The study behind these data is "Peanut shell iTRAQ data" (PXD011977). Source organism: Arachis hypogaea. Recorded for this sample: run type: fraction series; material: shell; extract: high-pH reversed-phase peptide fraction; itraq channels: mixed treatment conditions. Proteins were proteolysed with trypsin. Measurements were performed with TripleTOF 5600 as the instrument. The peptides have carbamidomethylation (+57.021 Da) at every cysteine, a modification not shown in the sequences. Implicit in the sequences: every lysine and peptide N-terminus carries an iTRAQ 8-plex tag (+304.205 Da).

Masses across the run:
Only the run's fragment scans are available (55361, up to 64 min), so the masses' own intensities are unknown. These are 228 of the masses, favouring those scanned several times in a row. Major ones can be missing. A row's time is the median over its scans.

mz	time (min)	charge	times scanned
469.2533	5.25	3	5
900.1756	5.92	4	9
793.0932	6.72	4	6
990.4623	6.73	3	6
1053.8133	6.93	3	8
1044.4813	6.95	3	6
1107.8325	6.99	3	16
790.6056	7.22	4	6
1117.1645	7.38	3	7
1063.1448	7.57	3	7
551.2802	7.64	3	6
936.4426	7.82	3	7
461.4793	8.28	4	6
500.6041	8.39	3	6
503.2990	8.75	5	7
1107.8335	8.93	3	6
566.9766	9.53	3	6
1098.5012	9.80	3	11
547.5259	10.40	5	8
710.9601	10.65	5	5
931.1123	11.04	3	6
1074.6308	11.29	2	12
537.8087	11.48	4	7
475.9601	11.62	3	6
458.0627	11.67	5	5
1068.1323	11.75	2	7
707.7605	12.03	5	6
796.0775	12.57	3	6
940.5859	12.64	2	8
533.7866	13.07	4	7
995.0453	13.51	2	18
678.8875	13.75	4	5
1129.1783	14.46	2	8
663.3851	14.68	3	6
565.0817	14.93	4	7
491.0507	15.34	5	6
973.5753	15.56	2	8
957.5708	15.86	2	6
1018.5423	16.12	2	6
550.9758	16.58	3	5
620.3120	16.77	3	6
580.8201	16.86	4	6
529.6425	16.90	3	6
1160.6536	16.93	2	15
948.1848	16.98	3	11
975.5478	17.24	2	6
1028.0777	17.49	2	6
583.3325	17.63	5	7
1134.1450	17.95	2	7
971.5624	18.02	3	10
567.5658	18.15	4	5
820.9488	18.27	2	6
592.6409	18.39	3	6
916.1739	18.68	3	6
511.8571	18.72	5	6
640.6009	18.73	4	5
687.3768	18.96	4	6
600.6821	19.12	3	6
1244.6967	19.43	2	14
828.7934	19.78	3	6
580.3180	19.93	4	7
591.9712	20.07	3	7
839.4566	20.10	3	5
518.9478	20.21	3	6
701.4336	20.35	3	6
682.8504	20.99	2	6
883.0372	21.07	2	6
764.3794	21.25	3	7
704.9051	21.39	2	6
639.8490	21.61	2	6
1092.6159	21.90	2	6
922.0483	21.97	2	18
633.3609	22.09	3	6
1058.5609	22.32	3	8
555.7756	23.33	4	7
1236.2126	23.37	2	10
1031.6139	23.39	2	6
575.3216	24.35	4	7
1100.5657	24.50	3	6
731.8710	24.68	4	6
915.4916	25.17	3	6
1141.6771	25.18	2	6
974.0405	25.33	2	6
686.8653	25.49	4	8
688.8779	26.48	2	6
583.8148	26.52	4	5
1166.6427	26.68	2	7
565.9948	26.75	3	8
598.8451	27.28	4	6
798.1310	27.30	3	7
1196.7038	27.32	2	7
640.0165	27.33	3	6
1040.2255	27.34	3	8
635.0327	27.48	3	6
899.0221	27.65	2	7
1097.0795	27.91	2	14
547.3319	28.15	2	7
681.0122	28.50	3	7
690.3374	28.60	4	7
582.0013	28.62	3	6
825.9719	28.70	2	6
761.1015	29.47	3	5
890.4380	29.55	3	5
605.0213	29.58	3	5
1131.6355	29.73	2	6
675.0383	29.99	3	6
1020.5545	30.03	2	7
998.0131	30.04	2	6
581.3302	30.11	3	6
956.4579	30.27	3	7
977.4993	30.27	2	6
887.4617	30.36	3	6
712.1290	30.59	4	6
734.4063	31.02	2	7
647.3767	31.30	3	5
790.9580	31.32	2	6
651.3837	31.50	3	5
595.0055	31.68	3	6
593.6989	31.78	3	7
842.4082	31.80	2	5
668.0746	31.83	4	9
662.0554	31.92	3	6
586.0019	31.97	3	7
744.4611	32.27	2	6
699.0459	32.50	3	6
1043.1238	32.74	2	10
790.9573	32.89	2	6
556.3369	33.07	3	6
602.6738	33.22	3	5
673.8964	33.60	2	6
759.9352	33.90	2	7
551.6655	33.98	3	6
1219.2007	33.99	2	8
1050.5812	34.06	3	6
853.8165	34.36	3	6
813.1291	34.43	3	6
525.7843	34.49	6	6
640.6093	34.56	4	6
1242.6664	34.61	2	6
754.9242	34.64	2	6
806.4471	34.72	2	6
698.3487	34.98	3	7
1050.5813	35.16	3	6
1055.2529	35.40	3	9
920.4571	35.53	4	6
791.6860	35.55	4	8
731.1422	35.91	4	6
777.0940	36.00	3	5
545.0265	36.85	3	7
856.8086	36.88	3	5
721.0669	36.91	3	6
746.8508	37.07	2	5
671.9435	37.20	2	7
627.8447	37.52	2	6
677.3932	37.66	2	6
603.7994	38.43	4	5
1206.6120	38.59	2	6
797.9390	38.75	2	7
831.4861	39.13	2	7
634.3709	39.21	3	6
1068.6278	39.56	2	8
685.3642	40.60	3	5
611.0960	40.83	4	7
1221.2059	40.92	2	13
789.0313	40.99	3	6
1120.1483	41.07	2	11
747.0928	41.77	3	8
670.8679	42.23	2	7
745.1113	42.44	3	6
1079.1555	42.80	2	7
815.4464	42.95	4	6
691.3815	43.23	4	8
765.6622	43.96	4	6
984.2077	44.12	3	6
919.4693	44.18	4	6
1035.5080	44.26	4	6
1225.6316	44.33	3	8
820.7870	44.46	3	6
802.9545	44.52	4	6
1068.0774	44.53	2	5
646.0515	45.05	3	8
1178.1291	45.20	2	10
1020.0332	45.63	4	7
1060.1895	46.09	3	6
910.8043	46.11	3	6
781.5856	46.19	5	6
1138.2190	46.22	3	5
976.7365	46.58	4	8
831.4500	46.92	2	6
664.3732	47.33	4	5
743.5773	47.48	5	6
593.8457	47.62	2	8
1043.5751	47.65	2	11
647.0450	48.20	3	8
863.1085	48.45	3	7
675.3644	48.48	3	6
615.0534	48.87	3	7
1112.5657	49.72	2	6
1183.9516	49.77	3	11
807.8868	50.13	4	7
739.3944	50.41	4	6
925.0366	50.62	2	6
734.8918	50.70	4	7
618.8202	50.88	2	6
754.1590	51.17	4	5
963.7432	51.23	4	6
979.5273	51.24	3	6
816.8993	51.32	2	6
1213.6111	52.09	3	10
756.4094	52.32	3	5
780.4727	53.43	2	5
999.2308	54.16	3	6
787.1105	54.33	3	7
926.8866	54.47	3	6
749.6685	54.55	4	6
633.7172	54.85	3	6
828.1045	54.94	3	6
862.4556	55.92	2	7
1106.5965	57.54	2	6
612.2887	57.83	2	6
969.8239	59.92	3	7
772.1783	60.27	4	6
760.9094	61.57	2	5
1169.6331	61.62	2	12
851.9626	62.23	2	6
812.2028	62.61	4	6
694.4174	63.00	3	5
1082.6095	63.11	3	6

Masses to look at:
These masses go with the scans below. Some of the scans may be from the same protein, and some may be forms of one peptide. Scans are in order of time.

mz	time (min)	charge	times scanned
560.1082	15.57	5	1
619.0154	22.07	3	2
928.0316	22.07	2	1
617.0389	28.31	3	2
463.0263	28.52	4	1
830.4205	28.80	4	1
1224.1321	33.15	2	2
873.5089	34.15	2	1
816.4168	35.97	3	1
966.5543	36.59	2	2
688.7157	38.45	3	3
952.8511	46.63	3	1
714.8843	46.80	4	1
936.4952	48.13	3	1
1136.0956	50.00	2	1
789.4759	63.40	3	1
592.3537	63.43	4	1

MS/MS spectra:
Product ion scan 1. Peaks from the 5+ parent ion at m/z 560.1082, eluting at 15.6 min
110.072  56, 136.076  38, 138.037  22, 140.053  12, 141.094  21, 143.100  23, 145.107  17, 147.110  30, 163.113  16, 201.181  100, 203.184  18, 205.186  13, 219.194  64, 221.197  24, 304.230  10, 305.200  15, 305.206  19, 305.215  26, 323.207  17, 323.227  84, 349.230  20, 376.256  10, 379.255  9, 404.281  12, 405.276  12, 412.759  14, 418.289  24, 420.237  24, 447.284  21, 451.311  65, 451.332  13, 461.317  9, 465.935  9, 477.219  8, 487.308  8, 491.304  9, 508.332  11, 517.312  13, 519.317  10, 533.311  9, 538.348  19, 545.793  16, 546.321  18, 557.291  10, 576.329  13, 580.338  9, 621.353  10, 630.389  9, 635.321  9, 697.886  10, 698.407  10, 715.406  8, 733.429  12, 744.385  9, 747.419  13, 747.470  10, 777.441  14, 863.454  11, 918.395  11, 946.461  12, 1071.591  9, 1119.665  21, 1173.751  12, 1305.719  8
Candidates, best first: none found

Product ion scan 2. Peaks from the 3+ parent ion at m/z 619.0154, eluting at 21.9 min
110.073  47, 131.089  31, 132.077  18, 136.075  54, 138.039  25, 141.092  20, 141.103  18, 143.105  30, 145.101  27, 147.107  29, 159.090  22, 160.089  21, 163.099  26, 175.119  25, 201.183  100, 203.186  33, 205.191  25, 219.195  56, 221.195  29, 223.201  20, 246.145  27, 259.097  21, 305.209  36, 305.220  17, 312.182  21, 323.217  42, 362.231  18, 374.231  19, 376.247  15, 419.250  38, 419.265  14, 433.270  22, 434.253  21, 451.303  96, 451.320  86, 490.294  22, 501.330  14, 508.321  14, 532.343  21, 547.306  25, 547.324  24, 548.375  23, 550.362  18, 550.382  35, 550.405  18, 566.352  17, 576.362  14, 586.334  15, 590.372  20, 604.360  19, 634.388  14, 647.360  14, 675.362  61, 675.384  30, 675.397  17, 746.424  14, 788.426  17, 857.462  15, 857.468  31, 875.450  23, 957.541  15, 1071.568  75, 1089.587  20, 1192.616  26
Candidates, best first:
1. NAGQLSMADIVK [99%]
Source protein: GBF-interacting protein 1 N-terminal domain-containing protein (Ahy_B04g069756, A0A444ZDI8)
Ions assigned:
- 419.250: b1
- 451.320: y1
- 490.294: b2
- 547.306: b3
- 550.382: y2
- 675.384: b4
- 857.468: b6-H2O
- 1192.616: b9

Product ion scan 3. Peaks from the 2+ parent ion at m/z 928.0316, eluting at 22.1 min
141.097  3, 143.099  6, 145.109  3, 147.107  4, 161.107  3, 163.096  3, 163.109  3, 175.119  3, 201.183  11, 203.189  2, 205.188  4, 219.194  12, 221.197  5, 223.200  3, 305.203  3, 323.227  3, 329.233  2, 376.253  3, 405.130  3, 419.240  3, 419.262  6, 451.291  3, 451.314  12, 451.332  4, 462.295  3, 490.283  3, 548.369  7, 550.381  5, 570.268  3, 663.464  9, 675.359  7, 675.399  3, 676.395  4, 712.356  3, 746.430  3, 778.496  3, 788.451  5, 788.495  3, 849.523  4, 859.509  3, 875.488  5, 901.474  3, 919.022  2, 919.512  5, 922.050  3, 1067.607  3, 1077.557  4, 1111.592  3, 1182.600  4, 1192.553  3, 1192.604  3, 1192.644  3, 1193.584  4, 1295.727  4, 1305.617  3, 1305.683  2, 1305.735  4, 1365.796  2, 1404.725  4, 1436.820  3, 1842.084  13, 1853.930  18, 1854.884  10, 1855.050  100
Same neutral mass as scan 2, in a different charge state and at about the same time. The peaks in common include that scan's b2, b9, y1 and y2.
Candidates, best first:
1. NAGQLSMADIVK [99%]
Source protein: GBF-interacting protein 1 N-terminal domain-containing protein (Ahy_B04g069756, A0A444ZDI8)
Ions assigned:
- 419.262: b1
- 451.314: y1
- 462.295: a2
- 490.283: b2
- 550.381: y2
- 663.464: y3
- 778.496: y4
- 788.451: b5
- 849.523: y5
- 875.488: b6
- 919.022: prec-H2O++
- 919.512: prec-NH3++
- 1067.607: y7
- 1077.557: b8
- 1192.604: b9
- 1305.683: b10
- 1365.796: y10
- 1404.725: b11
- 1436.820: y11
- 1855.050: prec

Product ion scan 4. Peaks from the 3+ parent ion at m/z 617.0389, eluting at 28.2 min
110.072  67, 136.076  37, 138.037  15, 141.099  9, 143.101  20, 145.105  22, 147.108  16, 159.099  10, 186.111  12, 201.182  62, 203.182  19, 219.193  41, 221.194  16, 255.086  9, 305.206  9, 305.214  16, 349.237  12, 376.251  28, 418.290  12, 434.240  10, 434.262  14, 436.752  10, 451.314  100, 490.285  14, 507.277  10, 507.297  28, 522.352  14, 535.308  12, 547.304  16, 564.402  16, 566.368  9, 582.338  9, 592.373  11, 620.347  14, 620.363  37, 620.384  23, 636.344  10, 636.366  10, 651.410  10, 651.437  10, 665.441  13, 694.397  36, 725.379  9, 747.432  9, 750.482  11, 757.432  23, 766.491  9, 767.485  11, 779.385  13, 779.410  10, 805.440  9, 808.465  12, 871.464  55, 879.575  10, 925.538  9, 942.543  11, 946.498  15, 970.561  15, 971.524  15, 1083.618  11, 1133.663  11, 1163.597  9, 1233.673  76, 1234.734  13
Candidates, best first:
1. AMLHNVLTTLK [99%]
Source protein: PRISE-like Rossmann-fold domain-containing protein (Ahy_A01g001050, A0A445ELX4)
Ions assigned:
- 110.072: immonium H
- 305.214: whole tag
- 376.251: b1
- 451.314: y1
- 507.297: b2
- 564.402: y2
- 592.373: a3
- 620.384: b3
- 665.441: y3
- 757.432: b4
- 766.491: y4
- 871.464: b5
- 879.575: y5
- 942.543: a6
- 970.561: b6
- 1083.618: b7

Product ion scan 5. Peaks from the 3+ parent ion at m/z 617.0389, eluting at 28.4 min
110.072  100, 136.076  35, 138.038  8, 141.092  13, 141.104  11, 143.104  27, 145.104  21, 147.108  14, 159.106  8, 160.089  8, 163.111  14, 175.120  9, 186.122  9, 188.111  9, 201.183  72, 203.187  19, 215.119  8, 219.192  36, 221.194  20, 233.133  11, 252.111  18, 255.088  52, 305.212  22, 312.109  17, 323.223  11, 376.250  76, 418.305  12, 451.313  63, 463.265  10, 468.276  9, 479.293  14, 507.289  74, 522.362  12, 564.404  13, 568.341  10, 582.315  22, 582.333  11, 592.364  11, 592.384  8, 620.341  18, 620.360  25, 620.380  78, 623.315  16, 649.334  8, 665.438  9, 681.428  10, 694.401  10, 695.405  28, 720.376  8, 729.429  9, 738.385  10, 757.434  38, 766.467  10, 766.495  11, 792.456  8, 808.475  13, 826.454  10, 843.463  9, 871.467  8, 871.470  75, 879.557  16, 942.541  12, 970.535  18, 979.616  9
Same precursor as scan 4 and at about the same time. Shared peaks include scan 4's b2, b3, b4, b5, y1, y2, y3 and y4.
Candidates, best first:
1. AMLHNVLTTLK [99%]
Source protein: PRISE-like Rossmann-fold domain-containing protein (Ahy_A01g001050, A0A445ELX4)
Ions assigned:
- 110.072: immonium H
- 305.212: whole tag
- 376.250: b1
- 451.313: y1
- 479.293: a2
- 507.289: b2
- 564.404: y2
- 592.384: a3
- 620.380: b3
- 665.438: y3
- 757.434: b4
- 766.495: y4
- 871.470: b5
- 942.541: a6
- 970.535: b6

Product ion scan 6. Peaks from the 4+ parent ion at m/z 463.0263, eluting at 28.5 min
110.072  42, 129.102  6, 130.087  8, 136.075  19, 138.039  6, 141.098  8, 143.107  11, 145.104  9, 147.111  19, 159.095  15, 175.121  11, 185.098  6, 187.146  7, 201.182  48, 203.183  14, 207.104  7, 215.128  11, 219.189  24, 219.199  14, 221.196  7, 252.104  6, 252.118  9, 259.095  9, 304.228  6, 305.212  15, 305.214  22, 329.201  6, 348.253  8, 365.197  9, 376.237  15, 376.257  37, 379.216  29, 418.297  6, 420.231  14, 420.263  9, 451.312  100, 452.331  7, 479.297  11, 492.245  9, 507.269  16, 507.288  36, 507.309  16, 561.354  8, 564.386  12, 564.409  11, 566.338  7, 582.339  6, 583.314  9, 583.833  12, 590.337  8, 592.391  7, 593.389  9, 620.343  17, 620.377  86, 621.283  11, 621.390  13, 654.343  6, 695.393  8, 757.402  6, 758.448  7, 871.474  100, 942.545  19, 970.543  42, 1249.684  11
The same neutral mass as scan 4, in a different charge state and at about the same time. Shared peaks include that scan's b1, b2, b3, b5, b6, y1 and y2.
Candidates, best first:
1. AMLHNVLTTLK [99%]
Source protein: PRISE-like Rossmann-fold domain-containing protein (Ahy_A01g001050, A0A445ELX4)
Ions assigned:
- 110.072: immonium H
- 305.212: whole tag
- 348.253: a1
- 376.257: b1
- 379.216: b4++
- 451.312: y1
- 479.297: a2
- 507.288: b2
- 564.409: y2
- 583.833: b8-H2O++
- 592.391: a3
- 620.377: b3
- 871.474: b5
- 942.545: a6
- 970.543: b6

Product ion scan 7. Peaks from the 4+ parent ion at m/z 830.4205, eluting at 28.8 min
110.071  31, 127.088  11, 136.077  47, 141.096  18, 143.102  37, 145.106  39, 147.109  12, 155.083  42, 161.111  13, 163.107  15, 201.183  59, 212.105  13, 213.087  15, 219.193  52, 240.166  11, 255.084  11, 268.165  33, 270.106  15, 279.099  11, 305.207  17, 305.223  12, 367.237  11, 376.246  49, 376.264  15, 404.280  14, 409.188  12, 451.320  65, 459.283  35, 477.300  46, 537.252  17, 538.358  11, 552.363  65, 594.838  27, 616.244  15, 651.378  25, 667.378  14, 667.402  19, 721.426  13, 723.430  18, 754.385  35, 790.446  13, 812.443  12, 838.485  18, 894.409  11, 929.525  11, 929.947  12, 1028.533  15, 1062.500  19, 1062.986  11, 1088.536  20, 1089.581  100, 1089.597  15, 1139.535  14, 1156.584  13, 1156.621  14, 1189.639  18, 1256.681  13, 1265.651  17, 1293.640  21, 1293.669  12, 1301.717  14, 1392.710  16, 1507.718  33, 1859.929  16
Candidates, best first:
1. ATPFSYGAGHVDPNSAMDPGLVYDTK [90%]
Source protein: Subtilisin-like protease SBT5.3 (Ahy_B04g069032, A0A444ZBE7)
Ions assigned:
- 110.071: immonium H
- 136.077: immonium Y
- 268.165: int(PGL)
- 270.106: int(DPG)
- 376.246: b1
- 451.320: y1
- 459.283: b2-H2O
- 477.300: b2
- 552.363: y2
- 667.402: y3
- 721.426: b4
- 754.385: b12++
- 790.446: b5-H2O
- 812.443: y4-H2O
- 929.525: y5
- 929.947: b16-H2O++
- 1028.533: b7
- 1156.584: b9
- 1265.651: a10
- 1293.640: b10
- 1392.710: b11

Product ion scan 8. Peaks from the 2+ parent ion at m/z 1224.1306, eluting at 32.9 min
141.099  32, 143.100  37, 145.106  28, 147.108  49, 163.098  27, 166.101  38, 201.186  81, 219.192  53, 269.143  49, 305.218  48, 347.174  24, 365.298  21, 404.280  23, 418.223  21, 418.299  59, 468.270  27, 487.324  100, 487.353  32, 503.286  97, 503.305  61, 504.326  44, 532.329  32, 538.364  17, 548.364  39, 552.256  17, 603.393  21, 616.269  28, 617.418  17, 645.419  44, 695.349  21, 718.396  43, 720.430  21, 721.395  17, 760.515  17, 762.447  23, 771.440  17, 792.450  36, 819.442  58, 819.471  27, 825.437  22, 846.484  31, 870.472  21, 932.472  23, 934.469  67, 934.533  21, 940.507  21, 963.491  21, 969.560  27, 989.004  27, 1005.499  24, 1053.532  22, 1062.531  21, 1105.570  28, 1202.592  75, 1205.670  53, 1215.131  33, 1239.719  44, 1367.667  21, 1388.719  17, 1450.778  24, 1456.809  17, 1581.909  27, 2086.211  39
Candidates, best first:
1. IANDTN(deam)AGLGSYVFTNSIQR via the M+1 peak [45%]
2. IANDTN(deam)AGLGSYVFTN(deam)SIQR [40%]
Source protein: Succinate-semialdehyde dehydrogenase (Ahy_A07g035935, A0A445CEU3)
Ions assigned under the best match:
- 418.299: b1
- 503.286: y4
- 718.396: b4
- 819.442: b5
- 934.469: b6
- 1005.499: b7
- 1062.531: b8
- 1215.131: prec-NH3++
- 1367.667: y12-NH3

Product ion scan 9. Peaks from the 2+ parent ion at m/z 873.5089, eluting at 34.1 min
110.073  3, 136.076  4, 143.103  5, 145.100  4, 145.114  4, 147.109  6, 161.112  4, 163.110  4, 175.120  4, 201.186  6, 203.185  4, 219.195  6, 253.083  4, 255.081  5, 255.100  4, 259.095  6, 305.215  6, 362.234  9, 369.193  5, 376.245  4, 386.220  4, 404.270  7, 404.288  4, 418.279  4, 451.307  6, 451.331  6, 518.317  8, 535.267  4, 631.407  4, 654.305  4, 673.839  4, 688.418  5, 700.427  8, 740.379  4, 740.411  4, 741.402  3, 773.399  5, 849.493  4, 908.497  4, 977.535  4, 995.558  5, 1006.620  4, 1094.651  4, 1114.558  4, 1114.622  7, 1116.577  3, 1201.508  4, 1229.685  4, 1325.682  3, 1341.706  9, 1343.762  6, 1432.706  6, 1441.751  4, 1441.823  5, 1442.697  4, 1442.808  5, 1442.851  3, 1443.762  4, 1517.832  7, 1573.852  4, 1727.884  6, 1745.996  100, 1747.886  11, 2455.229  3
Candidates, best first:
1. VNLGFGLPGSLPNR via the M+1 peak [50%]
Source protein: Small-subunit processome Utp12 domain-containing protein (Ahy_B08g092208, A0A444Y3F3), if the peptide is right
Ions assigned:
- 175.120: y1
- 305.215: whole tag
- 369.193: y3-NH3
- 386.220: y3
- 404.288: b1
- 518.317: b2
- 631.407: b3
- 688.418: b4
- 740.411: y7
- 1114.622: y11
- 1229.685: b10-NH3
- 1341.706: y13

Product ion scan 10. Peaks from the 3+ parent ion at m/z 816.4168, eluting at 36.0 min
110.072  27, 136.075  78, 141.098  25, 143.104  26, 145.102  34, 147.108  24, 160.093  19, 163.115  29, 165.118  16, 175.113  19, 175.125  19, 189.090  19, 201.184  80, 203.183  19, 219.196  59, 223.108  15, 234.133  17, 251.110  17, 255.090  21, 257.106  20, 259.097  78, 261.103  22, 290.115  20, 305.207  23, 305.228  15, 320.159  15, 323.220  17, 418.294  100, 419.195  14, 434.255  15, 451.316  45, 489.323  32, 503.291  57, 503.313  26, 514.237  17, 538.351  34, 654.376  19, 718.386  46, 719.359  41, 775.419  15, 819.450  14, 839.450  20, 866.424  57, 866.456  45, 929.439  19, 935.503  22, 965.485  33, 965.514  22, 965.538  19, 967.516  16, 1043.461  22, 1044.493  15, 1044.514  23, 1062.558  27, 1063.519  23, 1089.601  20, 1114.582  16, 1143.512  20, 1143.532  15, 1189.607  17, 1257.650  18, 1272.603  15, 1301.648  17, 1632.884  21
Candidates, best first:
1. IANDTNAGLGSYVFTN(deam)SIQR via the M+1 peak [55%]
2. IANDTN(deam)AGLGSYVFTN(deam)SIQR [30%]
Source protein: Succinate-semialdehyde dehydrogenase (Ahy_A07g035935, A0A445CEU3)
Ions assigned under the best match:
- 136.075: immonium Y
- 418.294: b1
- 489.323: b2
- 503.291: y4
- 718.386: b4
- 719.359: y6
- 819.450: b5
- 866.424: y7
- 965.514: y8
- 1044.514: b8-NH3
- 1272.603: y11
- 1301.648: b11-NH3

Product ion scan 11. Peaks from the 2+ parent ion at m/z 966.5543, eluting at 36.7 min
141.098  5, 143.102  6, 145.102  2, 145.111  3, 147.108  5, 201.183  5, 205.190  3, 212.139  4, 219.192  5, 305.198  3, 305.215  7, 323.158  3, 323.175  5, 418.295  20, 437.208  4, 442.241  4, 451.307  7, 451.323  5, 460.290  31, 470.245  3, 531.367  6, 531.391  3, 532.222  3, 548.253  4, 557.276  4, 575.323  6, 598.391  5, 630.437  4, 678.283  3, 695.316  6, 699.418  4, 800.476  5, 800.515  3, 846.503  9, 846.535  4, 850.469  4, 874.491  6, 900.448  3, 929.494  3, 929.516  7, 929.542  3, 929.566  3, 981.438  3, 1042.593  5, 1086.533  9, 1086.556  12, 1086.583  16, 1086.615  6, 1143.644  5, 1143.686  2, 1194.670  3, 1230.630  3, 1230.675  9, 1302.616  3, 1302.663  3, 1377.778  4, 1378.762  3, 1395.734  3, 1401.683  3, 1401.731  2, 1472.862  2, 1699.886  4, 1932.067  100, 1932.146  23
Candidates, best first:
1. IIVTDPDSVLN(deam)ALTR [99%]
Source protein: S1 motif domain-containing protein (Ahy_A10g049933, A0A445B891)
Ions assigned:
- 305.215: whole tag
- 418.295: b1
- 460.290: y4
- 531.391: b2
- 575.323: y5
- 630.437: b3
- 846.535: b5
- 874.491: y8
- 1086.583: y10
- 1302.663: y12
- 1401.731: y13

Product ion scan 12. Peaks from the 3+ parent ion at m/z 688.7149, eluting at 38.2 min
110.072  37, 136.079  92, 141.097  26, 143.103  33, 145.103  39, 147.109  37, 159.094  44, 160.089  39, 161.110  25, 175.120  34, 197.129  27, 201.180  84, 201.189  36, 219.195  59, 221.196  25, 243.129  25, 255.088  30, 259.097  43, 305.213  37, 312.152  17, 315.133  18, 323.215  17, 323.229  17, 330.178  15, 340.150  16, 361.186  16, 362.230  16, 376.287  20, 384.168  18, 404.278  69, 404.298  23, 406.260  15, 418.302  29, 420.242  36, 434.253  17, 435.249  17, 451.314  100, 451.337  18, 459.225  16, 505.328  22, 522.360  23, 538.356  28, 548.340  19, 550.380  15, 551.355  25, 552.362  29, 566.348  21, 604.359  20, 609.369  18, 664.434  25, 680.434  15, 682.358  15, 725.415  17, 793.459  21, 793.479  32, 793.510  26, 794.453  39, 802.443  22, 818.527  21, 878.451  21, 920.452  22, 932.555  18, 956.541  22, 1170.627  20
Candidates, best first:
1. VFLEYVDVDGATK [99%]
Source protein: RRM domain-containing protein (Ahy_A05g021683, A0A445CY22)
Ions assigned:
- 305.213: whole tag
- 376.287: a1
- 404.278: b1
- 451.314: y1
- 551.355: b2
- 552.362: y2
- 664.434: b3
- 680.434: y4
- 793.479: b4
- 956.541: b5
- 1170.627: b7

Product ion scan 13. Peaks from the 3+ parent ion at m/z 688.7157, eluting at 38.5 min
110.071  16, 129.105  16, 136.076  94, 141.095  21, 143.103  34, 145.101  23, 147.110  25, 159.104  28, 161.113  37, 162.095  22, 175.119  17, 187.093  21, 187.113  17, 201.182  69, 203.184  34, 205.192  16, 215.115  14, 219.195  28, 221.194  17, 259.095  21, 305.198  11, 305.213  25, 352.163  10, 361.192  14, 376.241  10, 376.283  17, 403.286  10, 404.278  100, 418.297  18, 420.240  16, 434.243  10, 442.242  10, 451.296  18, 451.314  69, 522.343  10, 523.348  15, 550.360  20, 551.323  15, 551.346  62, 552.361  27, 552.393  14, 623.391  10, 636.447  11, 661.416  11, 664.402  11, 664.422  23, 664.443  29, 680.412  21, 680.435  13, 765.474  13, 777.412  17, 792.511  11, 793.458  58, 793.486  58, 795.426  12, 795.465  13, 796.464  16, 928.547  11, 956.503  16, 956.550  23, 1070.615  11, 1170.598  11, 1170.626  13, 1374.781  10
Same precursor as scan 12 and at about the same time. Recurring here: scan 12's b2, b3, b4, b5, b7, y1, y2 and y4.
Candidates, best first:
1. VFLEYVDVDGATK [99%]
Source protein: RRM domain-containing protein (Ahy_A05g021683, A0A445CY22)
Ions assigned:
- 136.076: immonium Y
- 305.213: whole tag
- 376.283: a1
- 404.278: b1
- 451.314: y1
- 523.348: a2
- 551.346: b2
- 552.361: y2
- 623.391: y3
- 636.447: a3
- 664.443: b3
- 680.435: y4
- 765.474: a4
- 793.486: b4
- 795.465: y5
- 956.550: b5
- 1170.626: b7

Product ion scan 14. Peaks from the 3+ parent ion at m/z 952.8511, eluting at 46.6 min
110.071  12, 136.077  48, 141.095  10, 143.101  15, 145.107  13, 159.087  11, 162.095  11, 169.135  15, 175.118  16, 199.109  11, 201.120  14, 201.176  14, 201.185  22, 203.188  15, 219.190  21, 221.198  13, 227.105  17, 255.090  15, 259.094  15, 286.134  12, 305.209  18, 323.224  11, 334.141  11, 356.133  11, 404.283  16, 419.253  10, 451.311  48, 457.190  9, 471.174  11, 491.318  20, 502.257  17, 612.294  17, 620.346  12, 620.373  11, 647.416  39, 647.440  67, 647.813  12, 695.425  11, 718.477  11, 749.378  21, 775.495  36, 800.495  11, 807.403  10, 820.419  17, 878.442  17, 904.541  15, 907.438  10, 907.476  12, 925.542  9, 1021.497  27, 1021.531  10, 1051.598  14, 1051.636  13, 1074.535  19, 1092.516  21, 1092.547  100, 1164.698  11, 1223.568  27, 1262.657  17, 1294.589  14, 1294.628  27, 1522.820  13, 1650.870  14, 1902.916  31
Candidates, best first:
1. SVEEASNAMALDGIIFEGAPVK [99%]
Source protein: RRM domain-containing protein (Ahy_A05g021683, A0A445CY22)
Ions assigned:
- 334.141: int(FEG)
- 451.311: y1
- 491.318: b2
- 620.346: b3
- 647.440: y3
- 718.477: y4
- 775.495: y5
- 820.419: b5
- 904.541: y6
- 907.476: b6
- 1021.497: b7
- 1051.598: y7
- 1074.535: b8-H2O
- 1092.547: b8
- 1164.698: y8
- 1223.568: b9
- 1294.628: b10

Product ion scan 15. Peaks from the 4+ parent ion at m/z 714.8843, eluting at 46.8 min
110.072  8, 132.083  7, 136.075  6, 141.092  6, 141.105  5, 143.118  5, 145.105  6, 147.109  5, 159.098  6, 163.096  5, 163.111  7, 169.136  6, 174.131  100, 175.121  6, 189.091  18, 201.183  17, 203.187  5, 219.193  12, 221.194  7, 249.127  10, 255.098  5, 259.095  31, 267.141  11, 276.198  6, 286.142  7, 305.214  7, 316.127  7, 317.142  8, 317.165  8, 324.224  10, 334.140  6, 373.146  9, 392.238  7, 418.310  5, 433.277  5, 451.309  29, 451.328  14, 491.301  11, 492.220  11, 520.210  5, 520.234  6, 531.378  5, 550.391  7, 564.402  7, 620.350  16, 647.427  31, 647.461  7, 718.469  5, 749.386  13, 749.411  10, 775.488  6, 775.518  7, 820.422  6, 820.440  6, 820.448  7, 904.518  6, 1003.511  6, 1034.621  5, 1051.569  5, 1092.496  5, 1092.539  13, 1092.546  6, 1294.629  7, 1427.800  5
The same neutral mass as scan 14, in a different charge state and at about the same time. Recurring here: scan 14's b3, b8, b10, y1, y3, y4 and y5.
Candidates, best first:
1. SVEEASNAMALDGIIFEGAPVK [90%]
Source protein: RRM domain-containing protein (Ahy_A05g021683, A0A445CY22)
Ions assigned:
- 324.224: y3++
- 392.238: b1
- 451.309: y1
- 491.301: b2
- 550.391: y2
- 620.350: b3
- 647.427: y3
- 718.469: y4
- 749.386: b4
- 775.488: y5
- 820.440: b5
- 904.518: y6
- 1003.511: b7-H2O
- 1092.546: b8
- 1294.629: b10

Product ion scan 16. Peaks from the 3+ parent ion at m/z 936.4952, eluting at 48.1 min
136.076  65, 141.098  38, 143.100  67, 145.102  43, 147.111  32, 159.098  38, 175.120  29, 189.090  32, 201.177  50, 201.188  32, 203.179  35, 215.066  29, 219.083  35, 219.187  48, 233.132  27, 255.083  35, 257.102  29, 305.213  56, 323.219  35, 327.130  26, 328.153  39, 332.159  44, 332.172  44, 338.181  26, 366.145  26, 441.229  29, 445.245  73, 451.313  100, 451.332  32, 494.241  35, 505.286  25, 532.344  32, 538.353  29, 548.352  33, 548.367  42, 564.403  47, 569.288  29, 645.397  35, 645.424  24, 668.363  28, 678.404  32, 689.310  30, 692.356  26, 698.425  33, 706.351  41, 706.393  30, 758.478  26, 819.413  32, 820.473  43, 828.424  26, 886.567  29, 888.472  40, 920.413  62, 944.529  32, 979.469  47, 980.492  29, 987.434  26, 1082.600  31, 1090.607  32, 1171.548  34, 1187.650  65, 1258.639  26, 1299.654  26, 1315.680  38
Candidates, best first:
1. ELANSLASHCPYEVPIASIK [30%]
2. HISRVSCNGGDDNIISKGNR [15%]
Source protein: Uncharacterized protein (Ahy_A05g022355, A0A445D0B8), if the peptide is right
Ions assigned under the best match:
- 136.076: immonium Y
- 305.213: whole tag
- 451.313: y1
- 564.403: y2
- 1090.607: b8
- 1187.650: y19++

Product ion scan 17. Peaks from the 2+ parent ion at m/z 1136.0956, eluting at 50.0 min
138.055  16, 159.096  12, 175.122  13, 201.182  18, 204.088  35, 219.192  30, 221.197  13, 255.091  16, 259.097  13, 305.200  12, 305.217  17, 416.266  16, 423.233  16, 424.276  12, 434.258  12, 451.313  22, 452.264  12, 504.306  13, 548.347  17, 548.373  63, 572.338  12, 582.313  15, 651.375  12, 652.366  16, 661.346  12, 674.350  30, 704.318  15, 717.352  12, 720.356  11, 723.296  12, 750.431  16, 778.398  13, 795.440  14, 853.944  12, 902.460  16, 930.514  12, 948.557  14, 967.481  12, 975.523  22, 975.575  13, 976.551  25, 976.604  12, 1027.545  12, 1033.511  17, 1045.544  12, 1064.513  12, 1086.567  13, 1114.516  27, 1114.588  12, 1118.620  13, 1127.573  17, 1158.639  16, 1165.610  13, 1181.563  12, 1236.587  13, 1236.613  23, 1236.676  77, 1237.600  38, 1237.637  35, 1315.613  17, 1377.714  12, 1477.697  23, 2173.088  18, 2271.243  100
Candidates, best first:
1. FETLSYLPDLNEEQLR [90%]
Source protein: Ribulose bisphosphate carboxylase small subunit, chloroplastic (RBCS, A0A444X9E1)
Ions assigned:
- 175.122: y1
- 416.266: y3
- 674.350: y5
- 795.440: b4
- 1027.545: b6-H2O
- 1045.544: b6
- 1127.573: prec-NH3++
- 1158.639: b7

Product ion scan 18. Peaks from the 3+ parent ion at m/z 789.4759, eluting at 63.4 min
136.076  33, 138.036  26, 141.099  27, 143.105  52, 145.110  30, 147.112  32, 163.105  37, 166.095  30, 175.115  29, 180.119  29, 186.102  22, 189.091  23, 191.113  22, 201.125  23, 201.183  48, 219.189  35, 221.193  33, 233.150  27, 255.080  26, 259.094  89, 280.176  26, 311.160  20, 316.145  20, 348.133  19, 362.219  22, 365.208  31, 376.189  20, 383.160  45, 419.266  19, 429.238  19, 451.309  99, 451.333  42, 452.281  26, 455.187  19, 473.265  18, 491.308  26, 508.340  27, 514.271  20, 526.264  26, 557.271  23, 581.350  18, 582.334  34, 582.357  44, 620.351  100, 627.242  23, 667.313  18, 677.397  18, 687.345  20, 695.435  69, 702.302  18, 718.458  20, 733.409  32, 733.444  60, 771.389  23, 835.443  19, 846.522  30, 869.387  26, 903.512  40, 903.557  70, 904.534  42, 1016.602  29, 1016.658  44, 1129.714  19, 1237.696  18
Candidates, best first:
1. SVELIGIISDLQVLMK [99%]
Source protein: Uncharacterized protein (Ahy_B10g101720, A0A444X073)
Ions assigned:
- 451.309: y1
- 491.308: b2
- 582.357: y2
- 620.351: b3
- 695.435: y3
- 733.444: b4
- 846.522: b5
- 903.557: b6
- 1129.714: b8
- 1237.696: y8

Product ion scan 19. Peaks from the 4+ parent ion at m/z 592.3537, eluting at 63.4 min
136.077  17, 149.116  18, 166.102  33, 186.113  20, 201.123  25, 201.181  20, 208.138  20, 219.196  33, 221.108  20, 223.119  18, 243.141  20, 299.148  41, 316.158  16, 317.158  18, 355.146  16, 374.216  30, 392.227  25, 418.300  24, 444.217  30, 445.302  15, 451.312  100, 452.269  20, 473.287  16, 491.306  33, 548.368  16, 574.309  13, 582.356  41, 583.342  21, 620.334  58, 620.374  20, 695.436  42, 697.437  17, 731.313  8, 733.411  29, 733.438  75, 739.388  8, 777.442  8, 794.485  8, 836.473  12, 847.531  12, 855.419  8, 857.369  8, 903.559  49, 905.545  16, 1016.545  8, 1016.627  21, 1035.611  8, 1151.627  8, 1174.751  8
The same neutral mass as scan 18, in a different charge state and at about the same time. The peaks in common include scan 18's b2, b4, b6, y1, y2 and y3.
Candidates, best first:
1. SVELIGIISDLQVLMK [90%]
Source protein: Uncharacterized protein (Ahy_B10g101720, A0A444X073)
Ions assigned:
- 451.312: y1
- 491.306: b2
- 582.356: y2
- 695.436: y3
- 733.438: b4
- 903.559: b6
- 905.545: y5-NH3
- 1016.627: b7

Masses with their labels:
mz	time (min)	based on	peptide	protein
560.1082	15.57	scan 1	unassigned	-
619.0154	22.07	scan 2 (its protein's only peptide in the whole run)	NAGQLSMADIVK	GBF-interacting protein 1 N-terminal domain-containing protein (A0A444ZDI8) (rests on one peptide)
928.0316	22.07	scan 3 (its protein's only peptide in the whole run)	NAGQLSMADIVK	GBF-interacting protein 1 N-terminal domain-containing protein (A0A444ZDI8) (rests on one peptide)
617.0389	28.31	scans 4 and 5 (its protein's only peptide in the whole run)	AMLHNVLTTLK	PRISE-like Rossmann-fold domain-containing protein (A0A445ELX4) (rests on one peptide)
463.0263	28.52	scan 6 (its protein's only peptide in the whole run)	AMLHNVLTTLK	PRISE-like Rossmann-fold domain-containing protein (A0A445ELX4) (rests on one peptide)
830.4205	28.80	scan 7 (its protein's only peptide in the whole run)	ATPFSYGAGHVDPNSAMDPGLVYDTK	Subtilisin-like protease SBT5.3 (A0A444ZBE7) (rests on one peptide)
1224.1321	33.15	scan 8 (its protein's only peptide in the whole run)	IANDTN(deam)AGLGSYVFTNSIQR via the M+1 peak (uncertain)	Succinate-semialdehyde dehydrogenase (A0A445CEU3) (rests on one peptide)
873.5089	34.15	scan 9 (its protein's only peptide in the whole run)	VNLGFGLPGSLPNR via the M+1 peak (uncertain)	Small-subunit processome Utp12 domain-containing protein (A0A444Y3F3), if the peptide is right (rests on one peptide)
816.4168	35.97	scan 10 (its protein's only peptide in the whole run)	IANDTNAGLGSYVFTN(deam)SIQR via the M+1 peak (uncertain)	Succinate-semialdehyde dehydrogenase (A0A445CEU3) (rests on one peptide)
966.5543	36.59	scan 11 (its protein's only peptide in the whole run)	IIVTDPDSVLN(deam)ALTR	S1 motif domain-containing protein (A0A445B891) (rests on one peptide)
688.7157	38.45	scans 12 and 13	VFLEYVDVDGATK	RRM domain-containing protein (A0A445CY22)
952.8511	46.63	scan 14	SVEEASNAMALDGIIFEGAPVK	RRM domain-containing protein (A0A445CY22)
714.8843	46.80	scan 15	SVEEASNAMALDGIIFEGAPVK	RRM domain-containing protein (A0A445CY22)
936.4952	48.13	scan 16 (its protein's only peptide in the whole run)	ELANSLASHCPYEVPIASIK (only a guess)	Uncharacterized protein (A0A445D0B8), if the peptide is right (rests on one peptide)
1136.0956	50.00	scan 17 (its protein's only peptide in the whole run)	FETLSYLPDLNEEQLR	RBCS (rests on one peptide)
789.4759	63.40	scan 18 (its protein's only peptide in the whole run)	SVELIGIISDLQVLMK	Uncharacterized protein (A0A444X073) (rests on one peptide)
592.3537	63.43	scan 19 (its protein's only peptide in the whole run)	SVELIGIISDLQVLMK	Uncharacterized protein (A0A444X073) (rests on one peptide)

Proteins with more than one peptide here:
- Scans 12, 13, 14 and 15: 2 peptides of RRM domain-containing protein (Ahy_A05g021683, A0A445CY22). These scans cover residues 401-422 and 646-658 of its 690 residues.